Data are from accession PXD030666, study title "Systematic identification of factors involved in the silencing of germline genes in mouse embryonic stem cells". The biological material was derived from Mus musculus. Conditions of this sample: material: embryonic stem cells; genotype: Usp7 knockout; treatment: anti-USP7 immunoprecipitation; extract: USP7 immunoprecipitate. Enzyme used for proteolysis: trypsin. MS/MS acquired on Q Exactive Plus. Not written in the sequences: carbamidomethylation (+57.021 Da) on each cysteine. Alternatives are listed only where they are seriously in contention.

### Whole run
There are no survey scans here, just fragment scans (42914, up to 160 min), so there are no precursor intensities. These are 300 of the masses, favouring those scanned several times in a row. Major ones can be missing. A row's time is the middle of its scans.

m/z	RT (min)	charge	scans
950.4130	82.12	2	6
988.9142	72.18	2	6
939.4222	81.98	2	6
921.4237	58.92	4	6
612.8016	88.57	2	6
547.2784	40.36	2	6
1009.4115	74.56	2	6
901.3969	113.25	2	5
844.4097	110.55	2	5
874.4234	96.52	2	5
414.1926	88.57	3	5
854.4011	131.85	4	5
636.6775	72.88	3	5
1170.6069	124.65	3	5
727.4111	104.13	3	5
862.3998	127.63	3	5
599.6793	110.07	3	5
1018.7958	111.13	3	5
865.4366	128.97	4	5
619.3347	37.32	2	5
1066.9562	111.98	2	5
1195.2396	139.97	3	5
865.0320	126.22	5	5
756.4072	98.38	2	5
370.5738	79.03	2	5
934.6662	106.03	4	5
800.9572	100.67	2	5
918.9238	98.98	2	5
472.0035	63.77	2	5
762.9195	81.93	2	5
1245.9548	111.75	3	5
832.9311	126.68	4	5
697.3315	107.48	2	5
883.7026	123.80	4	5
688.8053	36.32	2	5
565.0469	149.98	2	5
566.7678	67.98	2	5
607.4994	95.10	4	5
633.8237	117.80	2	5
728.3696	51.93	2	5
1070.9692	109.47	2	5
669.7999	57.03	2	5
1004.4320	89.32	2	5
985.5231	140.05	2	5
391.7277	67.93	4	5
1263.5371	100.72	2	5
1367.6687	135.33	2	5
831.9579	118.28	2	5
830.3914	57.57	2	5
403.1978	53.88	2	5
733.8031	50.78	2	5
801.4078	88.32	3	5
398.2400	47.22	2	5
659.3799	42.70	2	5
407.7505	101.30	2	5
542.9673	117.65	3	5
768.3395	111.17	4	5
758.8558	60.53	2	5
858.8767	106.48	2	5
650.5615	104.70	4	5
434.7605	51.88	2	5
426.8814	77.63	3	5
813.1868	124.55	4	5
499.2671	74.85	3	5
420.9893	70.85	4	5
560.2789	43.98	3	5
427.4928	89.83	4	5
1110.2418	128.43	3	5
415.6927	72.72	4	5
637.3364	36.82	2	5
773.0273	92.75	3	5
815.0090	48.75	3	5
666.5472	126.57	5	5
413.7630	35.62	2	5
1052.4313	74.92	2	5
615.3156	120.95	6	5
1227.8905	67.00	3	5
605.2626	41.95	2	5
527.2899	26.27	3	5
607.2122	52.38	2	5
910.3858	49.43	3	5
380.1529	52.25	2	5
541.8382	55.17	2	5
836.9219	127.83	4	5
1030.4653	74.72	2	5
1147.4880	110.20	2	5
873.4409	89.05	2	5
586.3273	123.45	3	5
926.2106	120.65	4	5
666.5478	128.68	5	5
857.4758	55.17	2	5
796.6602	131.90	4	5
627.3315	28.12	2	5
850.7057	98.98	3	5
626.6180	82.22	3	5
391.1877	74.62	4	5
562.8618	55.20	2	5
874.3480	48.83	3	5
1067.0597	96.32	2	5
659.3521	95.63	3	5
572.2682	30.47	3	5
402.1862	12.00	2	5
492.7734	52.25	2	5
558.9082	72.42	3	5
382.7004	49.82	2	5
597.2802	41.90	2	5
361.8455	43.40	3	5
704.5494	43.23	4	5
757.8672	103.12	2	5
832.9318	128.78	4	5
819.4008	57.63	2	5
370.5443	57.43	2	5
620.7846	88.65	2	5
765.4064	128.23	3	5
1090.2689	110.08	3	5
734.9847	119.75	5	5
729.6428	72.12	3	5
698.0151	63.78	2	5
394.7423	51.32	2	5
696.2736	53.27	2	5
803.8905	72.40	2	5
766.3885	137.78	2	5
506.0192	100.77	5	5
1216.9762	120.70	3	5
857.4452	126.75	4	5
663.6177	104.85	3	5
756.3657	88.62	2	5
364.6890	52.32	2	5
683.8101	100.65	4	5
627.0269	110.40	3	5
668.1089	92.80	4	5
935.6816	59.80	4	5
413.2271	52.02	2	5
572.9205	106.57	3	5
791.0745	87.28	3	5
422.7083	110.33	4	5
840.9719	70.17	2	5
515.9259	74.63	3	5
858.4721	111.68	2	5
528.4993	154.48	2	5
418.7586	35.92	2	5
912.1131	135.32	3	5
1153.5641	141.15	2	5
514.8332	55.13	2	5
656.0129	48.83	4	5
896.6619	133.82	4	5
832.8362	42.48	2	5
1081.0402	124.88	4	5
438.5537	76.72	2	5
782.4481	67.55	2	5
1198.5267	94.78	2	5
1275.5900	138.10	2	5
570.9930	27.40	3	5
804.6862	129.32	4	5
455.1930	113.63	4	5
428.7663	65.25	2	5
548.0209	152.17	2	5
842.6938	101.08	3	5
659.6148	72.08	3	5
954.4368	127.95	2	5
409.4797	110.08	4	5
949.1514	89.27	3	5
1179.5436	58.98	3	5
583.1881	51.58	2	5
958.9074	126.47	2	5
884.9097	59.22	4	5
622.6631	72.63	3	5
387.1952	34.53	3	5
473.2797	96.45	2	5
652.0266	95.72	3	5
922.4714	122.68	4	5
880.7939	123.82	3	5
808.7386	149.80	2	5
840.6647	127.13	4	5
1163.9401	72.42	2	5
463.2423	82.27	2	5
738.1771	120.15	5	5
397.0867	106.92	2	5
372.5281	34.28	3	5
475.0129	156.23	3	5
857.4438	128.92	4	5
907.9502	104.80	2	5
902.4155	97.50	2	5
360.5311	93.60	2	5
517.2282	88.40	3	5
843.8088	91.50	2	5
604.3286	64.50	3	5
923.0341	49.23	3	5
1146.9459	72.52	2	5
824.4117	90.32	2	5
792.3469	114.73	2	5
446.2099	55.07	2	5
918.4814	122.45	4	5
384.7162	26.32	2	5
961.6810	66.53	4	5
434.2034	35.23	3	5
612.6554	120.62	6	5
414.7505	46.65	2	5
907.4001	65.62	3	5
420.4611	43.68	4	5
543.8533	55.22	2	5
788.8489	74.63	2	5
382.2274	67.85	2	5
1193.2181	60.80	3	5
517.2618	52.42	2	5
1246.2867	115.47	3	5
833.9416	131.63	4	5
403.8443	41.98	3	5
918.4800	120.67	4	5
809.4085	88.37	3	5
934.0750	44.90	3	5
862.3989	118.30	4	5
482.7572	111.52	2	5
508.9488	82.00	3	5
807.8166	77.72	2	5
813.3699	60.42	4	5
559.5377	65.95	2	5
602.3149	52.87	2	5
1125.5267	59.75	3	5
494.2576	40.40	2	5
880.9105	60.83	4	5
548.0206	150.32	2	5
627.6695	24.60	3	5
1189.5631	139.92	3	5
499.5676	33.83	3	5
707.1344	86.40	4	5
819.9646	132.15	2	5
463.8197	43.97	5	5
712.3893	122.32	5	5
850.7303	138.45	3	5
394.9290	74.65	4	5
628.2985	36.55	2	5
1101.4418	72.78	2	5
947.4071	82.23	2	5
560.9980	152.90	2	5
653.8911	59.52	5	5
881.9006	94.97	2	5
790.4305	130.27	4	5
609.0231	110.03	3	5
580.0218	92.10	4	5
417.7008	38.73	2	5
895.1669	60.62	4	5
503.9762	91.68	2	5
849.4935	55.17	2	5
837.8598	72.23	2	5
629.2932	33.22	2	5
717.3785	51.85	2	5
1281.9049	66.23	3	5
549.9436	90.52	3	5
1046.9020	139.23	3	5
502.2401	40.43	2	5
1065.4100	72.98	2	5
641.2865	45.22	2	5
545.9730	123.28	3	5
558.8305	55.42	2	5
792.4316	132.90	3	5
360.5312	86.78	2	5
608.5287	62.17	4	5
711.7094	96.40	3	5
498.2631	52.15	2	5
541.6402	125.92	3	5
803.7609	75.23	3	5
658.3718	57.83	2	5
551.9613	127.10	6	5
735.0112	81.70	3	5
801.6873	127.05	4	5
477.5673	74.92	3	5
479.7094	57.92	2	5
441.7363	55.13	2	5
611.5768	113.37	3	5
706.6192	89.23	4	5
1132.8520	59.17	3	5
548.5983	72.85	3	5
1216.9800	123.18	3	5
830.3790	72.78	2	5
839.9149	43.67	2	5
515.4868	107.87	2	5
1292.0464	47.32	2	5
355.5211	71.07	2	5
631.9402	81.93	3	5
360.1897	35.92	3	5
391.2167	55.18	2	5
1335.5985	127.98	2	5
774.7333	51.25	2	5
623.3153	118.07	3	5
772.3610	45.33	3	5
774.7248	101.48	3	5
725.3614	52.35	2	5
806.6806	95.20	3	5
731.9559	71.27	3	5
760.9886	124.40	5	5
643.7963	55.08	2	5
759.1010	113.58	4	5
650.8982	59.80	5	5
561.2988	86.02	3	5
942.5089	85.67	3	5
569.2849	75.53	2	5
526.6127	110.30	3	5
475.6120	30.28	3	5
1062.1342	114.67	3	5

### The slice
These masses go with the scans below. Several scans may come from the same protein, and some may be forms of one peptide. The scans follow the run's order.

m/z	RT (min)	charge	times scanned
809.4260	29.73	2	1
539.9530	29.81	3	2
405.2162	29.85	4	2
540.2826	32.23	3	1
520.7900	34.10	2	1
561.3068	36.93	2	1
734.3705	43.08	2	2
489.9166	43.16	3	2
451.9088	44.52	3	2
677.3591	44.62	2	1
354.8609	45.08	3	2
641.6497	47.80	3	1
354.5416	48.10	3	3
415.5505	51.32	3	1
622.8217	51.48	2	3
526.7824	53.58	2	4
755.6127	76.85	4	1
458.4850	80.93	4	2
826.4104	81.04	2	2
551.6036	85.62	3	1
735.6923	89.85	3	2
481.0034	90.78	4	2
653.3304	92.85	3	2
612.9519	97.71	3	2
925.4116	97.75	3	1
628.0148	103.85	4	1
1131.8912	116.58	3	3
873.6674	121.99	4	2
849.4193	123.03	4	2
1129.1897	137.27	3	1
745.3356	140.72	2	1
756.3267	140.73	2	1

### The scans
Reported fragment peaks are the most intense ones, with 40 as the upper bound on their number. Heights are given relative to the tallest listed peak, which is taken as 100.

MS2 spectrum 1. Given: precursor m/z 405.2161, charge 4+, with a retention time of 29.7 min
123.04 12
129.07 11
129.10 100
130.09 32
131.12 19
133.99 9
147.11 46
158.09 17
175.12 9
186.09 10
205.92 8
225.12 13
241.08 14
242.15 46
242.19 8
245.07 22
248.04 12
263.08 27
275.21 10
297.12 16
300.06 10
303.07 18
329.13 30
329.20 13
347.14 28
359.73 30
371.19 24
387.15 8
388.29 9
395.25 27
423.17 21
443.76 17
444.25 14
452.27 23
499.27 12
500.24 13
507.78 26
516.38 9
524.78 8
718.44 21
Annotation: 147.11 is y1 +K | 275.21 is y2 +K | 388.29 is y3 +L | 516.38 is y4 +K | 718.44 is y6 +SD | 359.73 is y6^2 | 395.25 is y7^2 +A | 452.27 is y8^2 +N | 242.15 is b2 +LQ | 371.19 is b3 +E | 500.24 is b4 +E | 129.10 is y1-H2O | 130.09 is y1-NH3 | 443.76 is y8-NH3^2 | 507.78 is y9-NH3^2 | 225.12 is b2-NH3 | 158.09 is internal-NA-CO | 186.09 is internal-NA | 242.19 is internal-KL | 387.15 is internal-QEE
Candidates, best first:
1. LQEESQNASDKLKK: 99%

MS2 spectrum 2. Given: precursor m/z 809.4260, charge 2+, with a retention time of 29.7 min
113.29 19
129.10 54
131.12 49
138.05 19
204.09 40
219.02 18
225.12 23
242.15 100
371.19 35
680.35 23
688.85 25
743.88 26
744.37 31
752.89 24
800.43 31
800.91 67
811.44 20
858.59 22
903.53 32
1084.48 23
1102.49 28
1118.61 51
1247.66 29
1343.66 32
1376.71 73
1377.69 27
Annotation: 903.53 is y8 | 1118.61 is y10 +SQ | 1247.66 is y11 +E | 1376.71 is y12 +E | 688.85 is y12^2 | 752.89 is y13^2 +Q | 242.15 is b2 +LQ | 371.19 is b3 +E | 1343.66 is b12 | 129.10 is y1-H2O | 680.35 is y12-NH3^2 | 743.88 is y13-H2O^2 | 744.37 is y13-NH3^2 | 225.12 is b2-NH3 | 800.43 is precursor-H2O^2 | 800.91 is precursor-NH3^2
Candidates, best first:
1. LQEESQNASDKLKK: 90%

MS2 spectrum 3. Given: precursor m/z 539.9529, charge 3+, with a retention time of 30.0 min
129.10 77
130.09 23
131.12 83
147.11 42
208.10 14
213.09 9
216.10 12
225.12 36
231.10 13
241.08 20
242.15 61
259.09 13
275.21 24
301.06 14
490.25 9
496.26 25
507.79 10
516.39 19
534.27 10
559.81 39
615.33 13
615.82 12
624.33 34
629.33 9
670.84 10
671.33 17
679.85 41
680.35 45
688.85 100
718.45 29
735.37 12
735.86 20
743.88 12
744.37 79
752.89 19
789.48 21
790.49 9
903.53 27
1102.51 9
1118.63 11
Same neutral mass as scan 2, at another charge and at about the same time. The peaks in common include scan 2's b2, y8, y12^2 and y13^2.
Annotation: 147.11 is y1 +K | 275.21 is y2 +K | 516.39 is y4 +KL | 718.45 is y6 +SD | 789.48 is y7 +A | 903.53 is y8 +N | 559.81 is y10^2 +SQ | 624.33 is y11^2 +E | 688.85 is y12^2 +E | 752.89 is y13^2 +Q | 242.15 is b2 +LQ | 129.10 is y1-H2O | 130.09 is y1-NH3 | 507.79 is y9-NH3^2 | 615.33 is y11-H2O^2 | 615.82 is y11-NH3^2 | 679.85 is y12-H2O^2 | 743.88 is y13-H2O^2 | 744.37 is y13-NH3^2 | 225.12 is b2-NH3 | 216.10 is internal-SQ | 231.10 is internal-EE-CO | 241.08 is internal-EE-H2O | 259.09 is internal-EE | 680.35 is y12-H2O^2 iso1
Candidates, best first:
1. LQEESQNASDKLKK: 99%

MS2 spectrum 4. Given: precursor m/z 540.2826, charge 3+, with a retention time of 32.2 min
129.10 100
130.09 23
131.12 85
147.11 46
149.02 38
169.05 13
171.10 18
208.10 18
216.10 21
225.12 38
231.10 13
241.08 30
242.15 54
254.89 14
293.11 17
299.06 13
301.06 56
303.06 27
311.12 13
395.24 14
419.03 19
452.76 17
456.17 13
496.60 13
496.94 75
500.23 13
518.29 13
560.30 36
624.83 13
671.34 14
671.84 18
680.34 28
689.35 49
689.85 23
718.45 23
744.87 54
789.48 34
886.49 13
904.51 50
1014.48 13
Compared with scan 2, this peptide measures about 0.99 Da heavier. Recurring here: scan 2's b2. Moved by the same mass, divided by the ion's charge: scan 2's y8 to 904.51, y12^2 to 689.35.
Annotation: 147.11 is y1 +K | 718.45 is y6 | 789.48 is y7 +A | 395.24 is y7^2 | 904.51 is y8 +N[Deamidated] | 452.76 is y8^2 | 560.30 is y10^2 +SQ | 624.83 is y11^2 +E | 689.35 is y12^2 +E | 242.15 is b2 +LQ | 129.10 is y1-H2O | 130.09 is y1-NH3 | 886.49 is y8-H2O | 680.34 is y12-H2O^2 | 744.87 is y13-NH3^2 | 225.12 is b2-NH3 | 216.10 is internal-SQ
Candidates, best first:
1. LQEESQN[Deamidated]ASDKLKK: 99%

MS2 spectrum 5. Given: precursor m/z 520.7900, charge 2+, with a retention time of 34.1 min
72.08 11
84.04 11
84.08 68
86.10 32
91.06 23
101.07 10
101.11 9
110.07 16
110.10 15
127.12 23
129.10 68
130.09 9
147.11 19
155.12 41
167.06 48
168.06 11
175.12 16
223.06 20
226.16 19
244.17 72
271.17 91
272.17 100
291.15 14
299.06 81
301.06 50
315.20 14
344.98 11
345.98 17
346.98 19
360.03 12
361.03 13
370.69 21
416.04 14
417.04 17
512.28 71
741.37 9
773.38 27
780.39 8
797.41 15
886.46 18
Annotation: 147.11 is y1 +K | 244.17 is y2 +P | 797.41 is b7 | 129.10 is y1-H2O | 130.09 is y1-NH3 | 226.16 is y2-H2O | 741.37 is y6-NH3 | 780.39 is b7-NH3 | 101.11 is a1 | 512.28 is precursor-NH3^2 | 84.04 is imm(E-H2O) | 84.08 is imm(K-NH3) | 101.07 is imm(Q)
Candidates, best first:
1. KGPEEKQPK: 90%

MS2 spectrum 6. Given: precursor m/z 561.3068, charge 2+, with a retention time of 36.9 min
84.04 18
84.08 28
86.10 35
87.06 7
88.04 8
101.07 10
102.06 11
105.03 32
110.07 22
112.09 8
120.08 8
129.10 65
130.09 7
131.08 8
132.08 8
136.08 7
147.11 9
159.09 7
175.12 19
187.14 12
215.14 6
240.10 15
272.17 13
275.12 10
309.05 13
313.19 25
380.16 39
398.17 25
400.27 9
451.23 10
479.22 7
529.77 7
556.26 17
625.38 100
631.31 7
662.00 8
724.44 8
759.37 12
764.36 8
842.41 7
Annotation: 175.12 is y1 +R | 272.17 is y2 +P | 400.27 is y3 +K | 625.38 is y5 +PQ | 313.19 is y5^2 | 724.44 is y6 +V | 240.10 is b2 +[Gln->pyro-Glu]-QQ | 398.17 is b4 +GT | 380.16 is b4-H2O | 479.22 is b5-H2O | 84.04 is a1 | 84.08 is imm(K-NH3) | 101.07 is imm(Q) | 112.09 is imm(R-NH3)
Candidates, best first:
1. [Gln->pyro-Glu]-QQGTVPQKPR: 99%

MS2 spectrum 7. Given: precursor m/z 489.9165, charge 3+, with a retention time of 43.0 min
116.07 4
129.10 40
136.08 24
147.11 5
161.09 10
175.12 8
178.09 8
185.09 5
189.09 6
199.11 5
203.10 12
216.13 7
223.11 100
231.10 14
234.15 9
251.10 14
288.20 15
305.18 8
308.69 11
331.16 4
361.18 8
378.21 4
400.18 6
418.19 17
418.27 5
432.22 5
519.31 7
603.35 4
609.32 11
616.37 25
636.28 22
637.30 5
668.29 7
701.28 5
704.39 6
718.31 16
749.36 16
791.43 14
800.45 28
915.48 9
Annotation: 147.11 is y1 +K | 234.15 is y2 +S | 305.18 is y3 +A | 418.27 is y4 +L | 519.31 is y5 +T | 616.37 is y6 +P | 308.69 is y6^2 | 800.45 is y8 +PS | 915.48 is y9 +D | 609.32 is y12^2 +SSK | 251.10 is b2 +SY | 668.29 is b6 | 129.10 is y1-H2O | 216.13 is y2-H2O | 223.11 is a2 | 185.09 is internal-PS | 199.11 is internal-PT | 331.16 is internal-SKD | 418.19 is internal-SSKD | 136.08 is imm(Y)
Candidates, best first:
1. SYSSKDPSPTLASK: 99%

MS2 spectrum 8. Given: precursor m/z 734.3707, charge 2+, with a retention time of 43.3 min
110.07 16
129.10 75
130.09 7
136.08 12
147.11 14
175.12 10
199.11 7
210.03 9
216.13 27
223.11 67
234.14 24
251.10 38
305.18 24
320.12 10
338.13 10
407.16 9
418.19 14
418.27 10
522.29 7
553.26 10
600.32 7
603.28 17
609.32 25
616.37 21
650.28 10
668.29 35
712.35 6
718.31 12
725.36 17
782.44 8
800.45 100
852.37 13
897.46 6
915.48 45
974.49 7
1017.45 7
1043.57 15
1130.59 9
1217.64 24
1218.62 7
The same neutral mass as scan 7, at another charge and at about the same time. Shared peaks include scan 7's y1, y2, y3, y4, y6, y8, y9 and y12^2.
Annotation: 147.11 is y1 +K | 234.14 is y2 +S | 305.18 is y3 +A | 418.27 is y4 +L | 616.37 is y6 +PT | 800.45 is y8 +PS | 915.48 is y9 +D | 1043.57 is y10 +K | 522.29 is y10^2 | 1217.64 is y12 +SS | 609.32 is y12^2 | 251.10 is b2 +SY | 338.13 is b3 +S | 553.26 is b5 +SK | 668.29 is b6 +D | 852.37 is b8 +PS | 129.10 is y1-H2O | 130.09 is y1-NH3 | 216.13 is y2-H2O | 782.44 is y8-H2O | 600.32 is y12-H2O^2 | 320.12 is b3-H2O | 407.16 is b4-H2O | 650.28 is b6-H2O | 223.11 is a2 | 725.36 is precursor-H2O^2 | 199.11 is internal-PT | 418.19 is internal-SSKD | 136.08 is imm(Y)
Candidates, best first:
1. SYSSKDPSPTLASK: 99%

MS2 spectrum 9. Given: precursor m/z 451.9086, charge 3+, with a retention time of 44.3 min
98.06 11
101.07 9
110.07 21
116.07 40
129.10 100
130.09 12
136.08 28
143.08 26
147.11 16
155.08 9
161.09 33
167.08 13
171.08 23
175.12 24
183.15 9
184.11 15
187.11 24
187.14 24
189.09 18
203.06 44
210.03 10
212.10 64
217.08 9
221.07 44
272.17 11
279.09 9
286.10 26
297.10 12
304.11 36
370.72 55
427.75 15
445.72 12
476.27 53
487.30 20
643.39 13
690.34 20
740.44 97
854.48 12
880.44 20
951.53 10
Annotation: 175.12 is y1 +R | 272.17 is y2 +P | 487.30 is y4 +SK | 643.39 is y6 +GV | 740.44 is y7 +P | 370.72 is y7^2 | 854.48 is y8 +N | 427.75 is y8^2 | 476.27 is y9^2 +P | 189.09 is b2 +ST | 304.11 is b3 +D | 171.08 is b2-H2O | 286.10 is b3-H2O | 161.09 is a2 | 155.08 is internal-PG | 184.11 is internal-PN-CO | 187.11 is internal-VS | 212.10 is internal-PN | 217.08 is internal-TD
Candidates, best first:
1. STDVPNPGVSKPR: 99%

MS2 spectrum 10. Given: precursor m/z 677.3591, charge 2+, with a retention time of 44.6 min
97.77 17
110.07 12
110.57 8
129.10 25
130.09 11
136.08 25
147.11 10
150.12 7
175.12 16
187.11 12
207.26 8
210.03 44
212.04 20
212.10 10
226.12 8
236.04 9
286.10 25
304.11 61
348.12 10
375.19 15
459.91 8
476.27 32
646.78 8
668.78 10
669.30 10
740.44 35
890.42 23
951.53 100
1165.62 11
Same neutral mass as scan 9, in a different charge state and at about the same time. The peaks in common include scan 9's b3, y1, y7 and y9^2.
Annotation: 175.12 is y1 +R | 740.44 is y7 | 951.53 is y9 +PN | 476.27 is y9^2 | 1165.62 is y11 +DV | 304.11 is b3 +STD | 286.10 is b3-H2O | 187.11 is internal-VS | 212.10 is internal-PN
Candidates, best first:
1. STDVPNPGVSKPR: 90%

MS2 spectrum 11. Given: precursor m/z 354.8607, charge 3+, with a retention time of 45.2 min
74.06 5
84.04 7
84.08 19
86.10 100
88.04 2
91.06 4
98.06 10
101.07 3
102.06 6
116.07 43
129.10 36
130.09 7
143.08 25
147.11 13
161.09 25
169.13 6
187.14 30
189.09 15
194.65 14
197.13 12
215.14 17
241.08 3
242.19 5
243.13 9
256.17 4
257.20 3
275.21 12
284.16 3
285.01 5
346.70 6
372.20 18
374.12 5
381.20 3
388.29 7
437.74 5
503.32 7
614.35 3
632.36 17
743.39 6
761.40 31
Annotation: 147.11 is y1 +K | 74.06 is y1^2 | 275.21 is y2 +K | 388.29 is y3 +L | 194.65 is y3^2 | 503.32 is y4 +D | 632.36 is y5 +E | 761.40 is y6 +E | 381.20 is y6^2 | 437.74 is y7^2 +I | 189.09 is b2 +ST | 129.10 is y1-H2O | 130.09 is y1-NH3 | 257.20 is y2-H2O | 614.35 is y5-H2O | 743.39 is y6-H2O | 372.20 is y6-H2O^2 | 284.16 is b3-H2O | 161.09 is a2 | 187.14 is internal-TI-CO | 197.13 is internal-TI-H2O | 215.14 is internal-TI | 242.19 is internal-LK | 243.13 is internal-IE | 374.12 is internal-EED | 84.04 is imm(E-H2O) | 84.08 is imm(K-NH3) | 86.10 is imm(L/I) | 88.04 is imm(D) | 102.06 is imm(E)
Candidates, best first:
1. STIEEDLKK: 99%

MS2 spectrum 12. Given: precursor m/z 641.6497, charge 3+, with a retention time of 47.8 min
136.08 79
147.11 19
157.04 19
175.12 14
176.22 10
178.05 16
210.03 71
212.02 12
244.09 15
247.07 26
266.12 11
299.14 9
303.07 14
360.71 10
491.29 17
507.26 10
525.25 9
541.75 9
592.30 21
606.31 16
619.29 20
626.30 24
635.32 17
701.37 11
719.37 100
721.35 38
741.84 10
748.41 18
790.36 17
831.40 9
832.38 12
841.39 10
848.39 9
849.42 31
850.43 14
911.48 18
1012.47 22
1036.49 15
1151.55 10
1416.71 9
Annotation: 147.11 is y1 +K | 491.29 is y4 +STR | 606.31 is y5 +D | 721.35 is y6 +D | 849.42 is y7 +Q | 1012.47 is y8 +Y | 841.39 is y13^2 | 507.26 is b4 | 635.32 is b5 +Q | 748.41 is b6 +L | 911.48 is b7 +Y | 831.40 is y7-H2O | 832.38 is y7-NH3 | 136.08 is imm(Y)
Candidates, best first:
1. LQHQQLYYQDDSTRK: 99%

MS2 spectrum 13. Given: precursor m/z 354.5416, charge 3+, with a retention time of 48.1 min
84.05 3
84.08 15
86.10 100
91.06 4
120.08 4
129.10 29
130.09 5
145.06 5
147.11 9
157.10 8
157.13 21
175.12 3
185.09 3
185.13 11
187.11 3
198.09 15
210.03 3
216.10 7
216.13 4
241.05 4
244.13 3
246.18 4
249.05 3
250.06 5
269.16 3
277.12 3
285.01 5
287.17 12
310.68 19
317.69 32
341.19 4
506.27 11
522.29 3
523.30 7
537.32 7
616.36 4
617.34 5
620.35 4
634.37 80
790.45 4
Annotation: 147.11 is y1 +K | 537.32 is y4 +SRF | 269.16 is y4^2 | 634.37 is y5 +P | 317.69 is y5^2 | 790.45 is y7 +GV | 185.13 is b2 +LA | 129.10 is y1-H2O | 130.09 is y1-NH3 | 616.36 is y5-H2O | 617.34 is y5-NH3 | 157.13 is a2 | 145.06 is internal-SG | 157.10 is internal-GV | 185.09 is internal-PS | 198.09 is internal-ASG-H2O | 216.10 is internal-ASG | 244.13 is internal-SGV | 341.19 is internal-PSR | 84.08 is imm(K-NH3) | 86.10 is imm(L/I) | 120.08 is imm(F)
Candidates, best first:
1. LASGVPSRFK: 99%

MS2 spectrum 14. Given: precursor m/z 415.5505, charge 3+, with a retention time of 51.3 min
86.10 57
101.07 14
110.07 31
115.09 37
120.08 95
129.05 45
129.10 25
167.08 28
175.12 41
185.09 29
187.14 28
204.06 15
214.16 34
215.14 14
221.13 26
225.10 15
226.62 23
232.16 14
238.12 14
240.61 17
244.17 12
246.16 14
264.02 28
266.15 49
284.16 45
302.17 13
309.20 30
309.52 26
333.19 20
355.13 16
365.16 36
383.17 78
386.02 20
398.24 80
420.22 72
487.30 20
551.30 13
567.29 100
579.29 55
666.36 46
Annotation: 175.12 is y1 +R | 246.16 is y2 +A | 333.19 is y3 +S | 420.22 is y4 +S | 567.29 is y5 +F | 666.36 is y6 +V | 225.10 is b2 +HS | 383.17 is b4 +AS | 240.61 is b5^2 +P | 579.29 is b6 +V | 365.16 is b4-H2O | 551.30 is a6 | 167.08 is internal-SP-H2O | 185.09 is internal-SP | 266.15 is internal-SPV-H2O | 284.16 is internal-SPV | 110.07 is imm(H) | 120.08 is imm(F)
Candidates, best first:
1. HSASPVVFSSAR: 99%

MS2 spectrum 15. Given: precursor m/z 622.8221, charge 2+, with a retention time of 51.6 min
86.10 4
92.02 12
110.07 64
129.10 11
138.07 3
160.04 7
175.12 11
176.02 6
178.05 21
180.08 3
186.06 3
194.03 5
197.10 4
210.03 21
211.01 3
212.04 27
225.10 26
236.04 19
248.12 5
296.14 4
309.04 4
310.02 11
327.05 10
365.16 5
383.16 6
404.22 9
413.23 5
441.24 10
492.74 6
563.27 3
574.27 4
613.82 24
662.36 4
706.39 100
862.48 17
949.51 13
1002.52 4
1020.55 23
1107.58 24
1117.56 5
The same neutral mass as scan 14, at another charge and at about the same time. Recurring here: scan 14's b2, b4 and y1.
Annotation: 175.12 is y1 +R | 862.48 is y8 | 949.51 is y9 +S | 1020.55 is y10 +A | 1107.58 is y11 +S | 225.10 is b2 +HS | 296.14 is b3 +A | 383.16 is b4 +S | 365.16 is b4-H2O | 197.10 is a2 | 613.82 is precursor-H2O^2 | 110.07 is imm(H)
Candidates, best first:
1. HSASPVVFSSAR: 90%

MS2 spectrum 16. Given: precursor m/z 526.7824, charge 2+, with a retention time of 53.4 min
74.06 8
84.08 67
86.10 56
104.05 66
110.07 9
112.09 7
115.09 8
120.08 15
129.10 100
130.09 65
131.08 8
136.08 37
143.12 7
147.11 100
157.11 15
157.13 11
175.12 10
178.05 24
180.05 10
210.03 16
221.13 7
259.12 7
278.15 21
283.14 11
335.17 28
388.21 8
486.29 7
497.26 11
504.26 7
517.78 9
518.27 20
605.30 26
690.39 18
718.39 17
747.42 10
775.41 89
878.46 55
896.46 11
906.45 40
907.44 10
Annotation: 147.11 is y1 +K | 278.15 is y2 +M | 335.17 is y3 +G | 896.46 is y8 | 504.26 is b4 | 605.30 is b5 +T | 718.39 is b6 +L | 775.41 is b7 +G | 388.21 is b7^2 | 906.45 is b8 +M | 129.10 is y1-H2O | 130.09 is y1-NH3 | 690.39 is a6 | 747.42 is a7 | 878.46 is a8 | 517.78 is precursor-H2O^2 | 518.27 is precursor-NH3^2 | 74.06 is imm(T) | 84.08 is imm(K-NH3) | 86.10 is imm(L/I) | 104.05 is imm(M) | 112.09 is imm(R-NH3) | 136.08 is imm(Y)
Candidates, best first:
1. RPSYTLGMK: 99%

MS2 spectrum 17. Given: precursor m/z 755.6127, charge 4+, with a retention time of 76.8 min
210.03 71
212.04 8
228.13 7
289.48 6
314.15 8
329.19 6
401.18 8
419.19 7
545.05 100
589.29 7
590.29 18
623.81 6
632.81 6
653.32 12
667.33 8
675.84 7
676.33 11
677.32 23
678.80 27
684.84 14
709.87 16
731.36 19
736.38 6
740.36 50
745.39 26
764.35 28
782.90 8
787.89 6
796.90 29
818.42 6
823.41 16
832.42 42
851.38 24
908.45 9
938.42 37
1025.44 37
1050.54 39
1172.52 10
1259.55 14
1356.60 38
Annotation: 329.19 is y3 +GPR | 590.29 is y6 +SSS | 677.32 is y7 +S | 764.35 is y8 +S | 851.38 is y9 +S | 938.42 is y10 +S | 1025.44 is y11 +S | 1172.52 is y12 +F | 1259.55 is y13 +S | 1356.60 is y14 +P | 678.80 is y14^2 | 908.45 is b8 | 589.29 is b11^2 +PTA | 632.81 is b12^2 +S | 676.33 is b13^2 +S | 740.36 is b14^2 +Q | 796.90 is b15^2 +L | 832.42 is b16^2 +A | 623.81 is b12-H2O^2 | 667.33 is b13-H2O^2 | 731.36 is b14-H2O^2 | 787.89 is b15-H2O^2 | 823.41 is b16-H2O^2 | 419.19 is internal-PSFS
Candidates, best first:
1. SSPKEELHPTASSQLAPSFSSSSSSSSGPR: 99%

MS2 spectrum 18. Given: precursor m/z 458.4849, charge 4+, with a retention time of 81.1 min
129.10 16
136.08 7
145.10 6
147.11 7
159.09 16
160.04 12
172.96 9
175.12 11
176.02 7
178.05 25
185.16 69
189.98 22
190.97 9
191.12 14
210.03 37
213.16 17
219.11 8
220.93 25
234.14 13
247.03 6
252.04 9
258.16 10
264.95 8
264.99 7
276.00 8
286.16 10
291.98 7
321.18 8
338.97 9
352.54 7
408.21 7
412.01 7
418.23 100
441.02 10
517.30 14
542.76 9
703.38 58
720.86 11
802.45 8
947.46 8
Annotation: 147.11 is y1 +K | 234.14 is y2 +S | 321.18 is y3 +S | 408.21 is y4 +S | 947.46 is y9 | 542.76 is y10^2 +H | 720.86 is y14^2 | 219.11 is b2 +FA | 129.10 is y1-H2O | 191.12 is a2
Candidates, best first:
1. FAATGSLVHHMTGLSSSK: 90%

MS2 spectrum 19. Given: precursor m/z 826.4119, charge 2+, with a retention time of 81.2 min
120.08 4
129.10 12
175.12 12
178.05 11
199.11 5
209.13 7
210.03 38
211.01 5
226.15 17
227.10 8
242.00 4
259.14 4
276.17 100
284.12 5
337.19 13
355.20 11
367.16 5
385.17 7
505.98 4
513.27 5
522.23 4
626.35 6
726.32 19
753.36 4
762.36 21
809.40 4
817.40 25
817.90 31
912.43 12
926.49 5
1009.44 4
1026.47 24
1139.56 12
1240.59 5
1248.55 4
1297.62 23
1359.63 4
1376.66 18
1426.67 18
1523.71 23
Annotation: 175.12 is y1 +R | 276.17 is y2 +T | 522.23 is y4 +MD | 726.32 is y6 +GF | 912.43 is y8 +SV | 1026.47 is y9 +N | 1139.56 is y10 +I | 1240.59 is y11 +T | 1297.62 is y12 +G | 1426.67 is y13 +E | 1523.71 is y14 +P | 762.36 is y14^2 | 226.15 is b2 +KP | 355.20 is b3 +E | 513.27 is b5 +GT | 626.35 is b6 +I | 926.49 is b9 +NSV | 1376.66 is b13 | 259.14 is y2-NH3 | 1009.44 is y9-NH3 | 753.36 is y14-H2O^2 | 209.13 is b2-NH3 | 337.19 is b3-H2O | 1359.63 is b13-NH3 | 817.40 is precursor-H2O^2 | 817.90 is precursor-NH3^2 | 199.11 is internal-PE-CO | 227.10 is internal-PE | 284.12 is internal-PEG | 385.17 is internal-PEGT | 120.08 is imm(F)
Candidates, best first:
1. KPEGTINSVGFMDTR: 99%

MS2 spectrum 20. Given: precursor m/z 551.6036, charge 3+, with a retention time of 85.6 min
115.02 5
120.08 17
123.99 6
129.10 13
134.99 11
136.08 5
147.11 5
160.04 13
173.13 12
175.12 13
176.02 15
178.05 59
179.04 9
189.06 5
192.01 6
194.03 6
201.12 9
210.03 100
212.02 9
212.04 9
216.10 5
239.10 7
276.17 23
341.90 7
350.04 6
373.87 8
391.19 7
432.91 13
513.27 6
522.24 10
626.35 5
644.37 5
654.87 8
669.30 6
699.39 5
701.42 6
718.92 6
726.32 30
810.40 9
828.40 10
Compared with scan 19, this peptide measures about 0.98 Da heavier. Recurring here: scan 19's b5, b6, y1, y2, y4 and y6.
Annotation: 175.12 is y1 +R | 276.17 is y2 +T | 391.19 is y3 +D | 522.24 is y4 +M | 669.30 is y5 +F | 726.32 is y6 +G | 513.27 is b5 | 626.35 is b6 +I | 828.40 is b8 +N[Deamidated]S | 810.40 is b8-H2O | 120.08 is imm(F)
Candidates, best first:
1. KPEGTIN[Deamidated]SVGFMDTR: 95%

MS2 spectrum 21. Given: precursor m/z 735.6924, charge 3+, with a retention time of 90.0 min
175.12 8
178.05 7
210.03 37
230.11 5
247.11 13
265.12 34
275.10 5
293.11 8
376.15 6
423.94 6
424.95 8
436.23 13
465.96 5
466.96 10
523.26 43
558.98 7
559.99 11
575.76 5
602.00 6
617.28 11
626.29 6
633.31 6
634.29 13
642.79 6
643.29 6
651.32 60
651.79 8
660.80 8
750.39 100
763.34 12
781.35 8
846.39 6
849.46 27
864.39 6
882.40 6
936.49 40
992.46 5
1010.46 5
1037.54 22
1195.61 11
Annotation: 175.12 is y1 +R | 436.23 is y3 +FN | 523.26 is y4 +S | 651.32 is y5 +Q | 750.39 is y6 +V | 849.46 is y7 +V | 936.49 is y8 +S | 1037.54 is y9 +T | 1195.61 is y11 +GT | 293.11 is b2 +EY | 781.35 is b6 | 882.40 is b7 +T | 1010.46 is b8 +Q | 633.31 is y5-H2O | 634.29 is y5-NH3 | 275.10 is b2-H2O | 376.15 is b3-H2O | 763.34 is b6-H2O | 864.39 is b7-H2O | 992.46 is b8-H2O | 575.76 is b10-H2O^2 | 626.29 is b11-H2O^2 | 265.12 is a2 | 230.11 is internal-TQ
Candidates, best first:
1. EYTCKVTQGTTSVVQSFNR: 99%

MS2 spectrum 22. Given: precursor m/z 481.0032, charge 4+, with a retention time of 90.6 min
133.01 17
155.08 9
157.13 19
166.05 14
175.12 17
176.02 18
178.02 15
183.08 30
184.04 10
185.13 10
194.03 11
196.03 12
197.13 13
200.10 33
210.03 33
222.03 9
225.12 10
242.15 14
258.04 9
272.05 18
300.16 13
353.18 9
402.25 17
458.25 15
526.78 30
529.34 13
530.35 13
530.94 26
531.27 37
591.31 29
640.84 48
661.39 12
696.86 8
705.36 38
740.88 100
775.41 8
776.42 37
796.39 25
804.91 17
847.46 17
Annotation: 175.12 is y1 +R | 402.25 is y3 +NL | 458.25 is y7^2 | 526.78 is y8^2 +H | 591.31 is y9^2 +E | 640.84 is y10^2 +V | 705.36 is y11^2 +E | 740.88 is y12^2 +A | 804.91 is y13^2 +Q | 200.10 is b2 +AQ | 796.39 is y13-NH3^2 | 183.08 is b2-NH3 | 242.15 is internal-QL | 300.16 is internal-AEV
Candidates, best first:
1. AQLQAEVEHLREDNLR: 99%

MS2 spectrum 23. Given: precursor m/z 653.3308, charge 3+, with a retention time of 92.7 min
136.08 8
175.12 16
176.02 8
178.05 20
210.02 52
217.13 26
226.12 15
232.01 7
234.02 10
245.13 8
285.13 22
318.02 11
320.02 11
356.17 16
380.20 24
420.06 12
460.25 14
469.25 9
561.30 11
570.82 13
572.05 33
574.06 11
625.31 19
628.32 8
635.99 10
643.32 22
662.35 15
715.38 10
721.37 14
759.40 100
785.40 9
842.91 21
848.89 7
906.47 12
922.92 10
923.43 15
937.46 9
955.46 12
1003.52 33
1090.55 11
Annotation: 175.12 is y1 +R | 460.25 is y4 +PTS | 561.30 is y5 +T | 662.35 is y6 +T | 759.40 is y7 +P | 380.20 is y7^2 | 906.47 is y8 +F | 1003.52 is y9 +P | 1090.55 is y10 +S | 285.13 is b2 +FH | 356.17 is b3 +A | 469.25 is b4 +L | 643.32 is b6 +SS | 955.46 is b9 +PQS | 245.13 is y2-NH3 | 625.31 is b6-H2O | 937.46 is b9-H2O | 226.12 is internal-PQ
Candidates, best first:
1. FHALSSPQSPFPTTPTSR: 99%

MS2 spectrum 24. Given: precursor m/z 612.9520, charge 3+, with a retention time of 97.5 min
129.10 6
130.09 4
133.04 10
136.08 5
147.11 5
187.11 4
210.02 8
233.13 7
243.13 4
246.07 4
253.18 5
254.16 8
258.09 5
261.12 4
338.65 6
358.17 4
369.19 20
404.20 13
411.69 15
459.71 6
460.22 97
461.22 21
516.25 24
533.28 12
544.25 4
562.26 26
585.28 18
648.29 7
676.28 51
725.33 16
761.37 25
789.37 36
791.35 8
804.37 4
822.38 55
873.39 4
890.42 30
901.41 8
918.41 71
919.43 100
Annotation: none
Candidates, best first: unknown

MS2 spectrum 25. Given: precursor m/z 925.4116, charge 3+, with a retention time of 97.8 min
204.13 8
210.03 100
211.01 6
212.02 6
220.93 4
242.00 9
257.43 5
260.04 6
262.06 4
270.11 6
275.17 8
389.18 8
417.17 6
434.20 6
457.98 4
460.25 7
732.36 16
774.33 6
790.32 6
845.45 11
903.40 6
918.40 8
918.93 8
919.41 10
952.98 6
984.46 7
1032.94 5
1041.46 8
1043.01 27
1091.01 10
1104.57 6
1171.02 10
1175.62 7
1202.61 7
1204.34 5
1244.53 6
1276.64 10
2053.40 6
Annotation: 204.13 is y2 +GK | 275.17 is y3 +A | 460.25 is y5 +GQ | 732.36 is y8 +GSQ | 845.45 is y9 +L | 1104.57 is y12 +AST | 1175.62 is y13 +A | 1276.64 is y14 +T | 1041.46 is y20^2 | 1091.01 is y21^2 +V | 1171.02 is y22^2 +C | 1244.53 is y23^2 +F | 434.20 is b4 | 1032.94 is y20-NH3^2 | 270.11 is b3-NH3 | 417.17 is b4-NH3 | 790.32 is b7-H2O | 919.41 is precursor-H2O^3
Candidates, best first:
1. QGTFCVDCETYHTAASTLGSQGQAGK: 90%

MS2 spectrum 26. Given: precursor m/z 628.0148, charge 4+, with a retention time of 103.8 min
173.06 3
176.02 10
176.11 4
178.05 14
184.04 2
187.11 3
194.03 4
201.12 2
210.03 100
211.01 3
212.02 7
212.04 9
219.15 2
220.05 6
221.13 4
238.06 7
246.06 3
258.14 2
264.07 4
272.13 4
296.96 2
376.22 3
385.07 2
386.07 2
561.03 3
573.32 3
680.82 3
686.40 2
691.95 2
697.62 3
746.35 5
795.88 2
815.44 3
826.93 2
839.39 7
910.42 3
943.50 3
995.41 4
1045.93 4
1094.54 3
Annotation: none
Candidates, best first: no reliable match

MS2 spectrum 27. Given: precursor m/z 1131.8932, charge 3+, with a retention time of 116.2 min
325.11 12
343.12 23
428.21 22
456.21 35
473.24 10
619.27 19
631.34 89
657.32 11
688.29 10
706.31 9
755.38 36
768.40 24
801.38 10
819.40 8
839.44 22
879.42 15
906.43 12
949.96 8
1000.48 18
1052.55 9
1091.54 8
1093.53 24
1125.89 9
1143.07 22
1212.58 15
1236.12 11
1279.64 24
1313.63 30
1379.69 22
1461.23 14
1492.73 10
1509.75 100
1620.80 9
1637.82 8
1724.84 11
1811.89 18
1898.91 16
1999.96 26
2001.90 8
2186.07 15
Annotation: 631.34 is y6 | 768.40 is y7 +H | 839.44 is y8 +A | 1052.55 is y10 +NV | 1212.58 is y11 +C | 1313.63 is y12 +T | 657.32 is y12^2 | 1509.75 is y14 +PV | 755.38 is y14^2 | 1637.82 is y15 +Q | 819.40 is y15^2 | 1724.84 is y16 +S | 1811.89 is y17 +S | 906.43 is y17^2 | 1898.91 is y18 +S | 949.96 is y18^2 | 1999.96 is y19 +T | 1000.48 is y19^2 | 2186.07 is y21 +SV | 1093.53 is y21^2 | 1143.07 is y22^2 +V | 1236.12 is y24^2 +SV | 1279.64 is y25^2 +S | 1379.69 is y27^2 +SL | 1461.23 is y28^2 +Y | 473.24 is b5 | 1492.73 is y14-NH3 | 1620.80 is y15-NH3 | 343.12 is b4-NH3 | 456.21 is b5-NH3 | 619.27 is b6-NH3 | 706.31 is b7-NH3 | 1091.54 is b11-H2O | 1125.89 is precursor-H2O^3
Candidates, best first:
1. QSSGLYSLSSVVSVTSSSQPVTCNVAHPATNTK: 99%

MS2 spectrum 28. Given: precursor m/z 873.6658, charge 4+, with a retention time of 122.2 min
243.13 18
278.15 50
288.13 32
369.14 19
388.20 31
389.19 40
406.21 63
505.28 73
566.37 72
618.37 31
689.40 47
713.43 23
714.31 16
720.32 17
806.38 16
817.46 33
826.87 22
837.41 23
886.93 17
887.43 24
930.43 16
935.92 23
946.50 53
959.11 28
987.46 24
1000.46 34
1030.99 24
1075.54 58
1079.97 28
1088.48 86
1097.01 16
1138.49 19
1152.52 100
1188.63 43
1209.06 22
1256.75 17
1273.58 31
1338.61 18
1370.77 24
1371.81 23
Annotation: 278.15 is y2 +MK | 406.21 is y3 +Q | 505.28 is y4 +V | 618.37 is y5 +L | 689.40 is y6 +A | 817.46 is y7 +Q | 946.50 is y8 +E | 1075.54 is y9 +E | 1188.63 is y10 +L | 886.93 is b17^2 | 930.43 is b18^2 +S | 987.46 is b19^2 +N | 1030.99 is b20^2 +S | 1088.48 is b21^2 +D | 1152.52 is b22^2 +Q | 1209.06 is b23^2 +L | 806.38 is b23^3 | 1273.58 is b24^2 +E | 388.20 is y3-H2O | 389.19 is y3-NH3 | 887.43 is y16-NH3^2 | 288.13 is b3-H2O | 1079.97 is b21-NH3^2 | 243.13 is internal-LE
Candidates, best first:
1. ASFFAASDENHRPLSAASNSDQLEEQALVQMK: 90%

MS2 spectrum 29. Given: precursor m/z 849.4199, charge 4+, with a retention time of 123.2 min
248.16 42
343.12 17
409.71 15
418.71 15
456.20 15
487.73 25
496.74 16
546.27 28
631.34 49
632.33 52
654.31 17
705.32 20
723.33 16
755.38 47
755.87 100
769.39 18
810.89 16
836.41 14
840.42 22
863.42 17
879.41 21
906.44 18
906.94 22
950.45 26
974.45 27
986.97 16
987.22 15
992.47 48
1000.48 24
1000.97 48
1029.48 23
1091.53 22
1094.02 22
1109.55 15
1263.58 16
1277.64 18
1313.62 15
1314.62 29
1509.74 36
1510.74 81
Compared with scan 27, the neutral mass is about 0.99 Da heavier. Moved by the same mass: that scan's y6 to 632.33, y7 to 769.39, y8 to 840.42, y12 to 1314.62, y14 to 1510.74.
Annotation: 248.16 is y2 +TK | 632.33 is y6 | 769.39 is y7 +H | 840.42 is y8 +A | 1314.62 is y12 | 1510.74 is y14 +PV | 755.87 is y14^2 | 863.42 is y16^2 +SQ | 906.94 is y17^2 +S | 950.45 is y18^2 +S | 1000.97 is y19^2 +T | 1094.02 is y21^2 +SV | 723.33 is b7 | 836.41 is b8 +L | 1109.55 is b11 +SSV | 810.89 is y15-H2O^2 | 1509.74 is y29-NH3^2 | 343.12 is b4-NH3 | 705.32 is b7-H2O | 906.44 is b9-NH3 | 992.47 is b10-H2O | 1091.53 is b11-H2O | 1277.64 is b13-H2O
Candidates, best first:
1. QSSGLYSLSSVVSVTSSSQPVTCNVAHPATN[Deamidated]TK: 85%

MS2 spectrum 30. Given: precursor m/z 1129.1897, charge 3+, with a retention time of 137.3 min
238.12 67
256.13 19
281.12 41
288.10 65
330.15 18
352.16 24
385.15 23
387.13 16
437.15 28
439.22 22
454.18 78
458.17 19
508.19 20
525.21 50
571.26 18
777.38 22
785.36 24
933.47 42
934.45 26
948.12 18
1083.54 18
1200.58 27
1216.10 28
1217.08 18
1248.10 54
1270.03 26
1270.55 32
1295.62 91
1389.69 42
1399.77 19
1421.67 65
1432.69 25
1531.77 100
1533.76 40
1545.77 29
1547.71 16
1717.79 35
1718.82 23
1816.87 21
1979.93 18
Annotation: none
Candidates, best first: unidentified

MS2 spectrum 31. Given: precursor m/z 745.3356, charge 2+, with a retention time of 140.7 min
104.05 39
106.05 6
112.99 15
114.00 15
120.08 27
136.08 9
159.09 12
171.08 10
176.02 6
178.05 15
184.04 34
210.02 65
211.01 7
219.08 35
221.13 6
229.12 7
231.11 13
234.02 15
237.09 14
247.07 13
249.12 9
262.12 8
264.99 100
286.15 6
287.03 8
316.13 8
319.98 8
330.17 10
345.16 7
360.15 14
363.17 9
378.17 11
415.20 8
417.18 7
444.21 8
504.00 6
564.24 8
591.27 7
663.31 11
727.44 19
Annotation: 106.05 is y1 +S | 237.09 is y2 +M | 249.12 is b2 +FT | 378.17 is b3 +E | 564.24 is b4 +W | 663.31 is b5 +V | 219.08 is y2-H2O | 231.11 is b2-H2O | 360.15 is b3-H2O | 221.13 is a2 | 330.17 is internal-TID | 345.16 is internal-FNT-H2O | 363.17 is internal-FNT | 417.18 is internal-TEW | 444.21 is internal-NTID | 104.05 is imm(M) | 120.08 is imm(F) | 159.09 is imm(W)
Candidates, best first:
1. FTEWVFNTIDMS: 99%

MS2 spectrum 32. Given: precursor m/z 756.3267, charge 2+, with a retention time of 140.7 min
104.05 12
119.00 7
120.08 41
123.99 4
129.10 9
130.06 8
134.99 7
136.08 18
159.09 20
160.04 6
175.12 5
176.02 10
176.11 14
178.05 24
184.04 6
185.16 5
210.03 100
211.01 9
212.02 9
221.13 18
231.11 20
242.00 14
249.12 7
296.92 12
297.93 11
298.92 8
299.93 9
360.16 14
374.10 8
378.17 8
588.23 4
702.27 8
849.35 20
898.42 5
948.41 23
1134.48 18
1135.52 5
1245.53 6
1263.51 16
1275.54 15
Annotation: 374.10 is y3 +D[Cation:Na]MS | 588.23 is y5 +TI | 702.27 is y6 +N | 849.35 is y7 +F | 948.41 is y8 +V | 1134.48 is y9 +W | 1263.51 is y10 +E | 249.12 is b2 +FT | 378.17 is b3 +E | 1245.53 is y10-H2O | 231.11 is b2-H2O | 360.16 is b3-H2O | 221.13 is a2 | 104.05 is imm(M) | 120.08 is imm(F) | 159.09 is imm(W)
Candidates, best first:
1. FTEWVFNTIDMS, carrying a sodium ion in place of a proton (+21.982 Da) at an undetermined site: 90%

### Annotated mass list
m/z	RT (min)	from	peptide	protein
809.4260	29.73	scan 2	LQEESQNASDKLKK	Sipa1l1
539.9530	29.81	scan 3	LQEESQNASDKLKK	Sipa1l1
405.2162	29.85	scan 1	LQEESQNASDKLKK	Sipa1l1
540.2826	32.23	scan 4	LQEESQN[Deamidated]ASDKLKK	Sipa1l1
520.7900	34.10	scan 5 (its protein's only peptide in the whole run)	KGPEEKQPK	Psip1 (rests on one peptide)
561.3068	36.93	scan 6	[Gln->pyro-Glu]-QQGTVPQKPR	Poldip3
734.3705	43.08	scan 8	SYSSKDPSPTLASK	Sipa1l1
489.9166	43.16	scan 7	SYSSKDPSPTLASK	Sipa1l1
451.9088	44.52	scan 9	STDVPNPGVSKPR	Pkp4
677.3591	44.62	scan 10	STDVPNPGVSKPR	Pkp4
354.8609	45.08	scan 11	STIEEDLKK	Sipa1l1 (or a close relative)
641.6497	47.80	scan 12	LQHQQLYYQDDSTRK	Pkp4
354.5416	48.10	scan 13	LASGVPSRFK	-
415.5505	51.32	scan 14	HSASPVVFSSAR	Sipa1l1
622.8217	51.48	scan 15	HSASPVVFSSAR	Sipa1l1
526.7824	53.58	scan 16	RPSYTLGMK	Sipa1l1
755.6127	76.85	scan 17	SSPKEELHPTASSQLAPSFSSSSSSSSGPR	Sipa1l1
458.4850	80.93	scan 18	FAATGSLVHHMTGLSSSK	Poldip3
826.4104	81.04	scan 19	KPEGTINSVGFMDTR	Sipa1l1
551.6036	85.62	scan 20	KPEGTIN[Deamidated]SVGFMDTR	Sipa1l1
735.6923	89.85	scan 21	EYTCKVTQGTTSVVQSFNR	-
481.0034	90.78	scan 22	AQLQAEVEHLREDNLR	Sipa1l1
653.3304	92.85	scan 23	FHALSSPQSPFPTTPTSR	Sipa1l1
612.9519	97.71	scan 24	unknown	-
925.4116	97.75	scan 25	QGTFCVDCETYHTAASTLGSQGQAGK	Med20
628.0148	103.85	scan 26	unknown	-
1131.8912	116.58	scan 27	QSSGLYSLSSVVSVTSSSQPVTCNVAHPATNTK	-
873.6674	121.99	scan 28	ASFFAASDENHRPLSAASNSDQLEEQALVQMK	Sipa1l1
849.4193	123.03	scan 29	QSSGLYSLSSVVSVTSSSQPVTCNVAHPATN[Deamidated]TK	-
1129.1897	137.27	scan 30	unknown	-
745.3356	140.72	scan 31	FTEWVFNTIDMS	Sipa1l1
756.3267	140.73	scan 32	FTEWVFNTIDMS, carrying a sodium ion in place of a proton (+21.982 Da) at an undetermined site	Sipa1l1

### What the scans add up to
- Scans 1, 2, 3, 4, 7, 8, 11, 14, 15, 16, 17, 19, 20, 22, 23, 28, 31 and 32: 11 peptides of Signal-induced proliferation-associated 1-like protein 1 (Sipa1l1, Q8C0T5). These scans cover residues 1409-1450, 1468-1482, 1514-1522, 1539-1556, 1609-1617, 1673-1718 and 1741-1782 of its 1782 residues. 1 of the peptides could also come from a close relative.
- Scans 6 and 18: 2 peptides of Polymerase delta-interacting protein 3 (Poldip3, Q8BG81). These scans cover residues 103-112 and 201-218 of its 420 residues.
- Scans 9, 10 and 12: 2 peptides of Plakophilin-4 (Pkp4, Q68FH0). These scans cover residues 92-104 and 1108-1122 of its 1190 residues.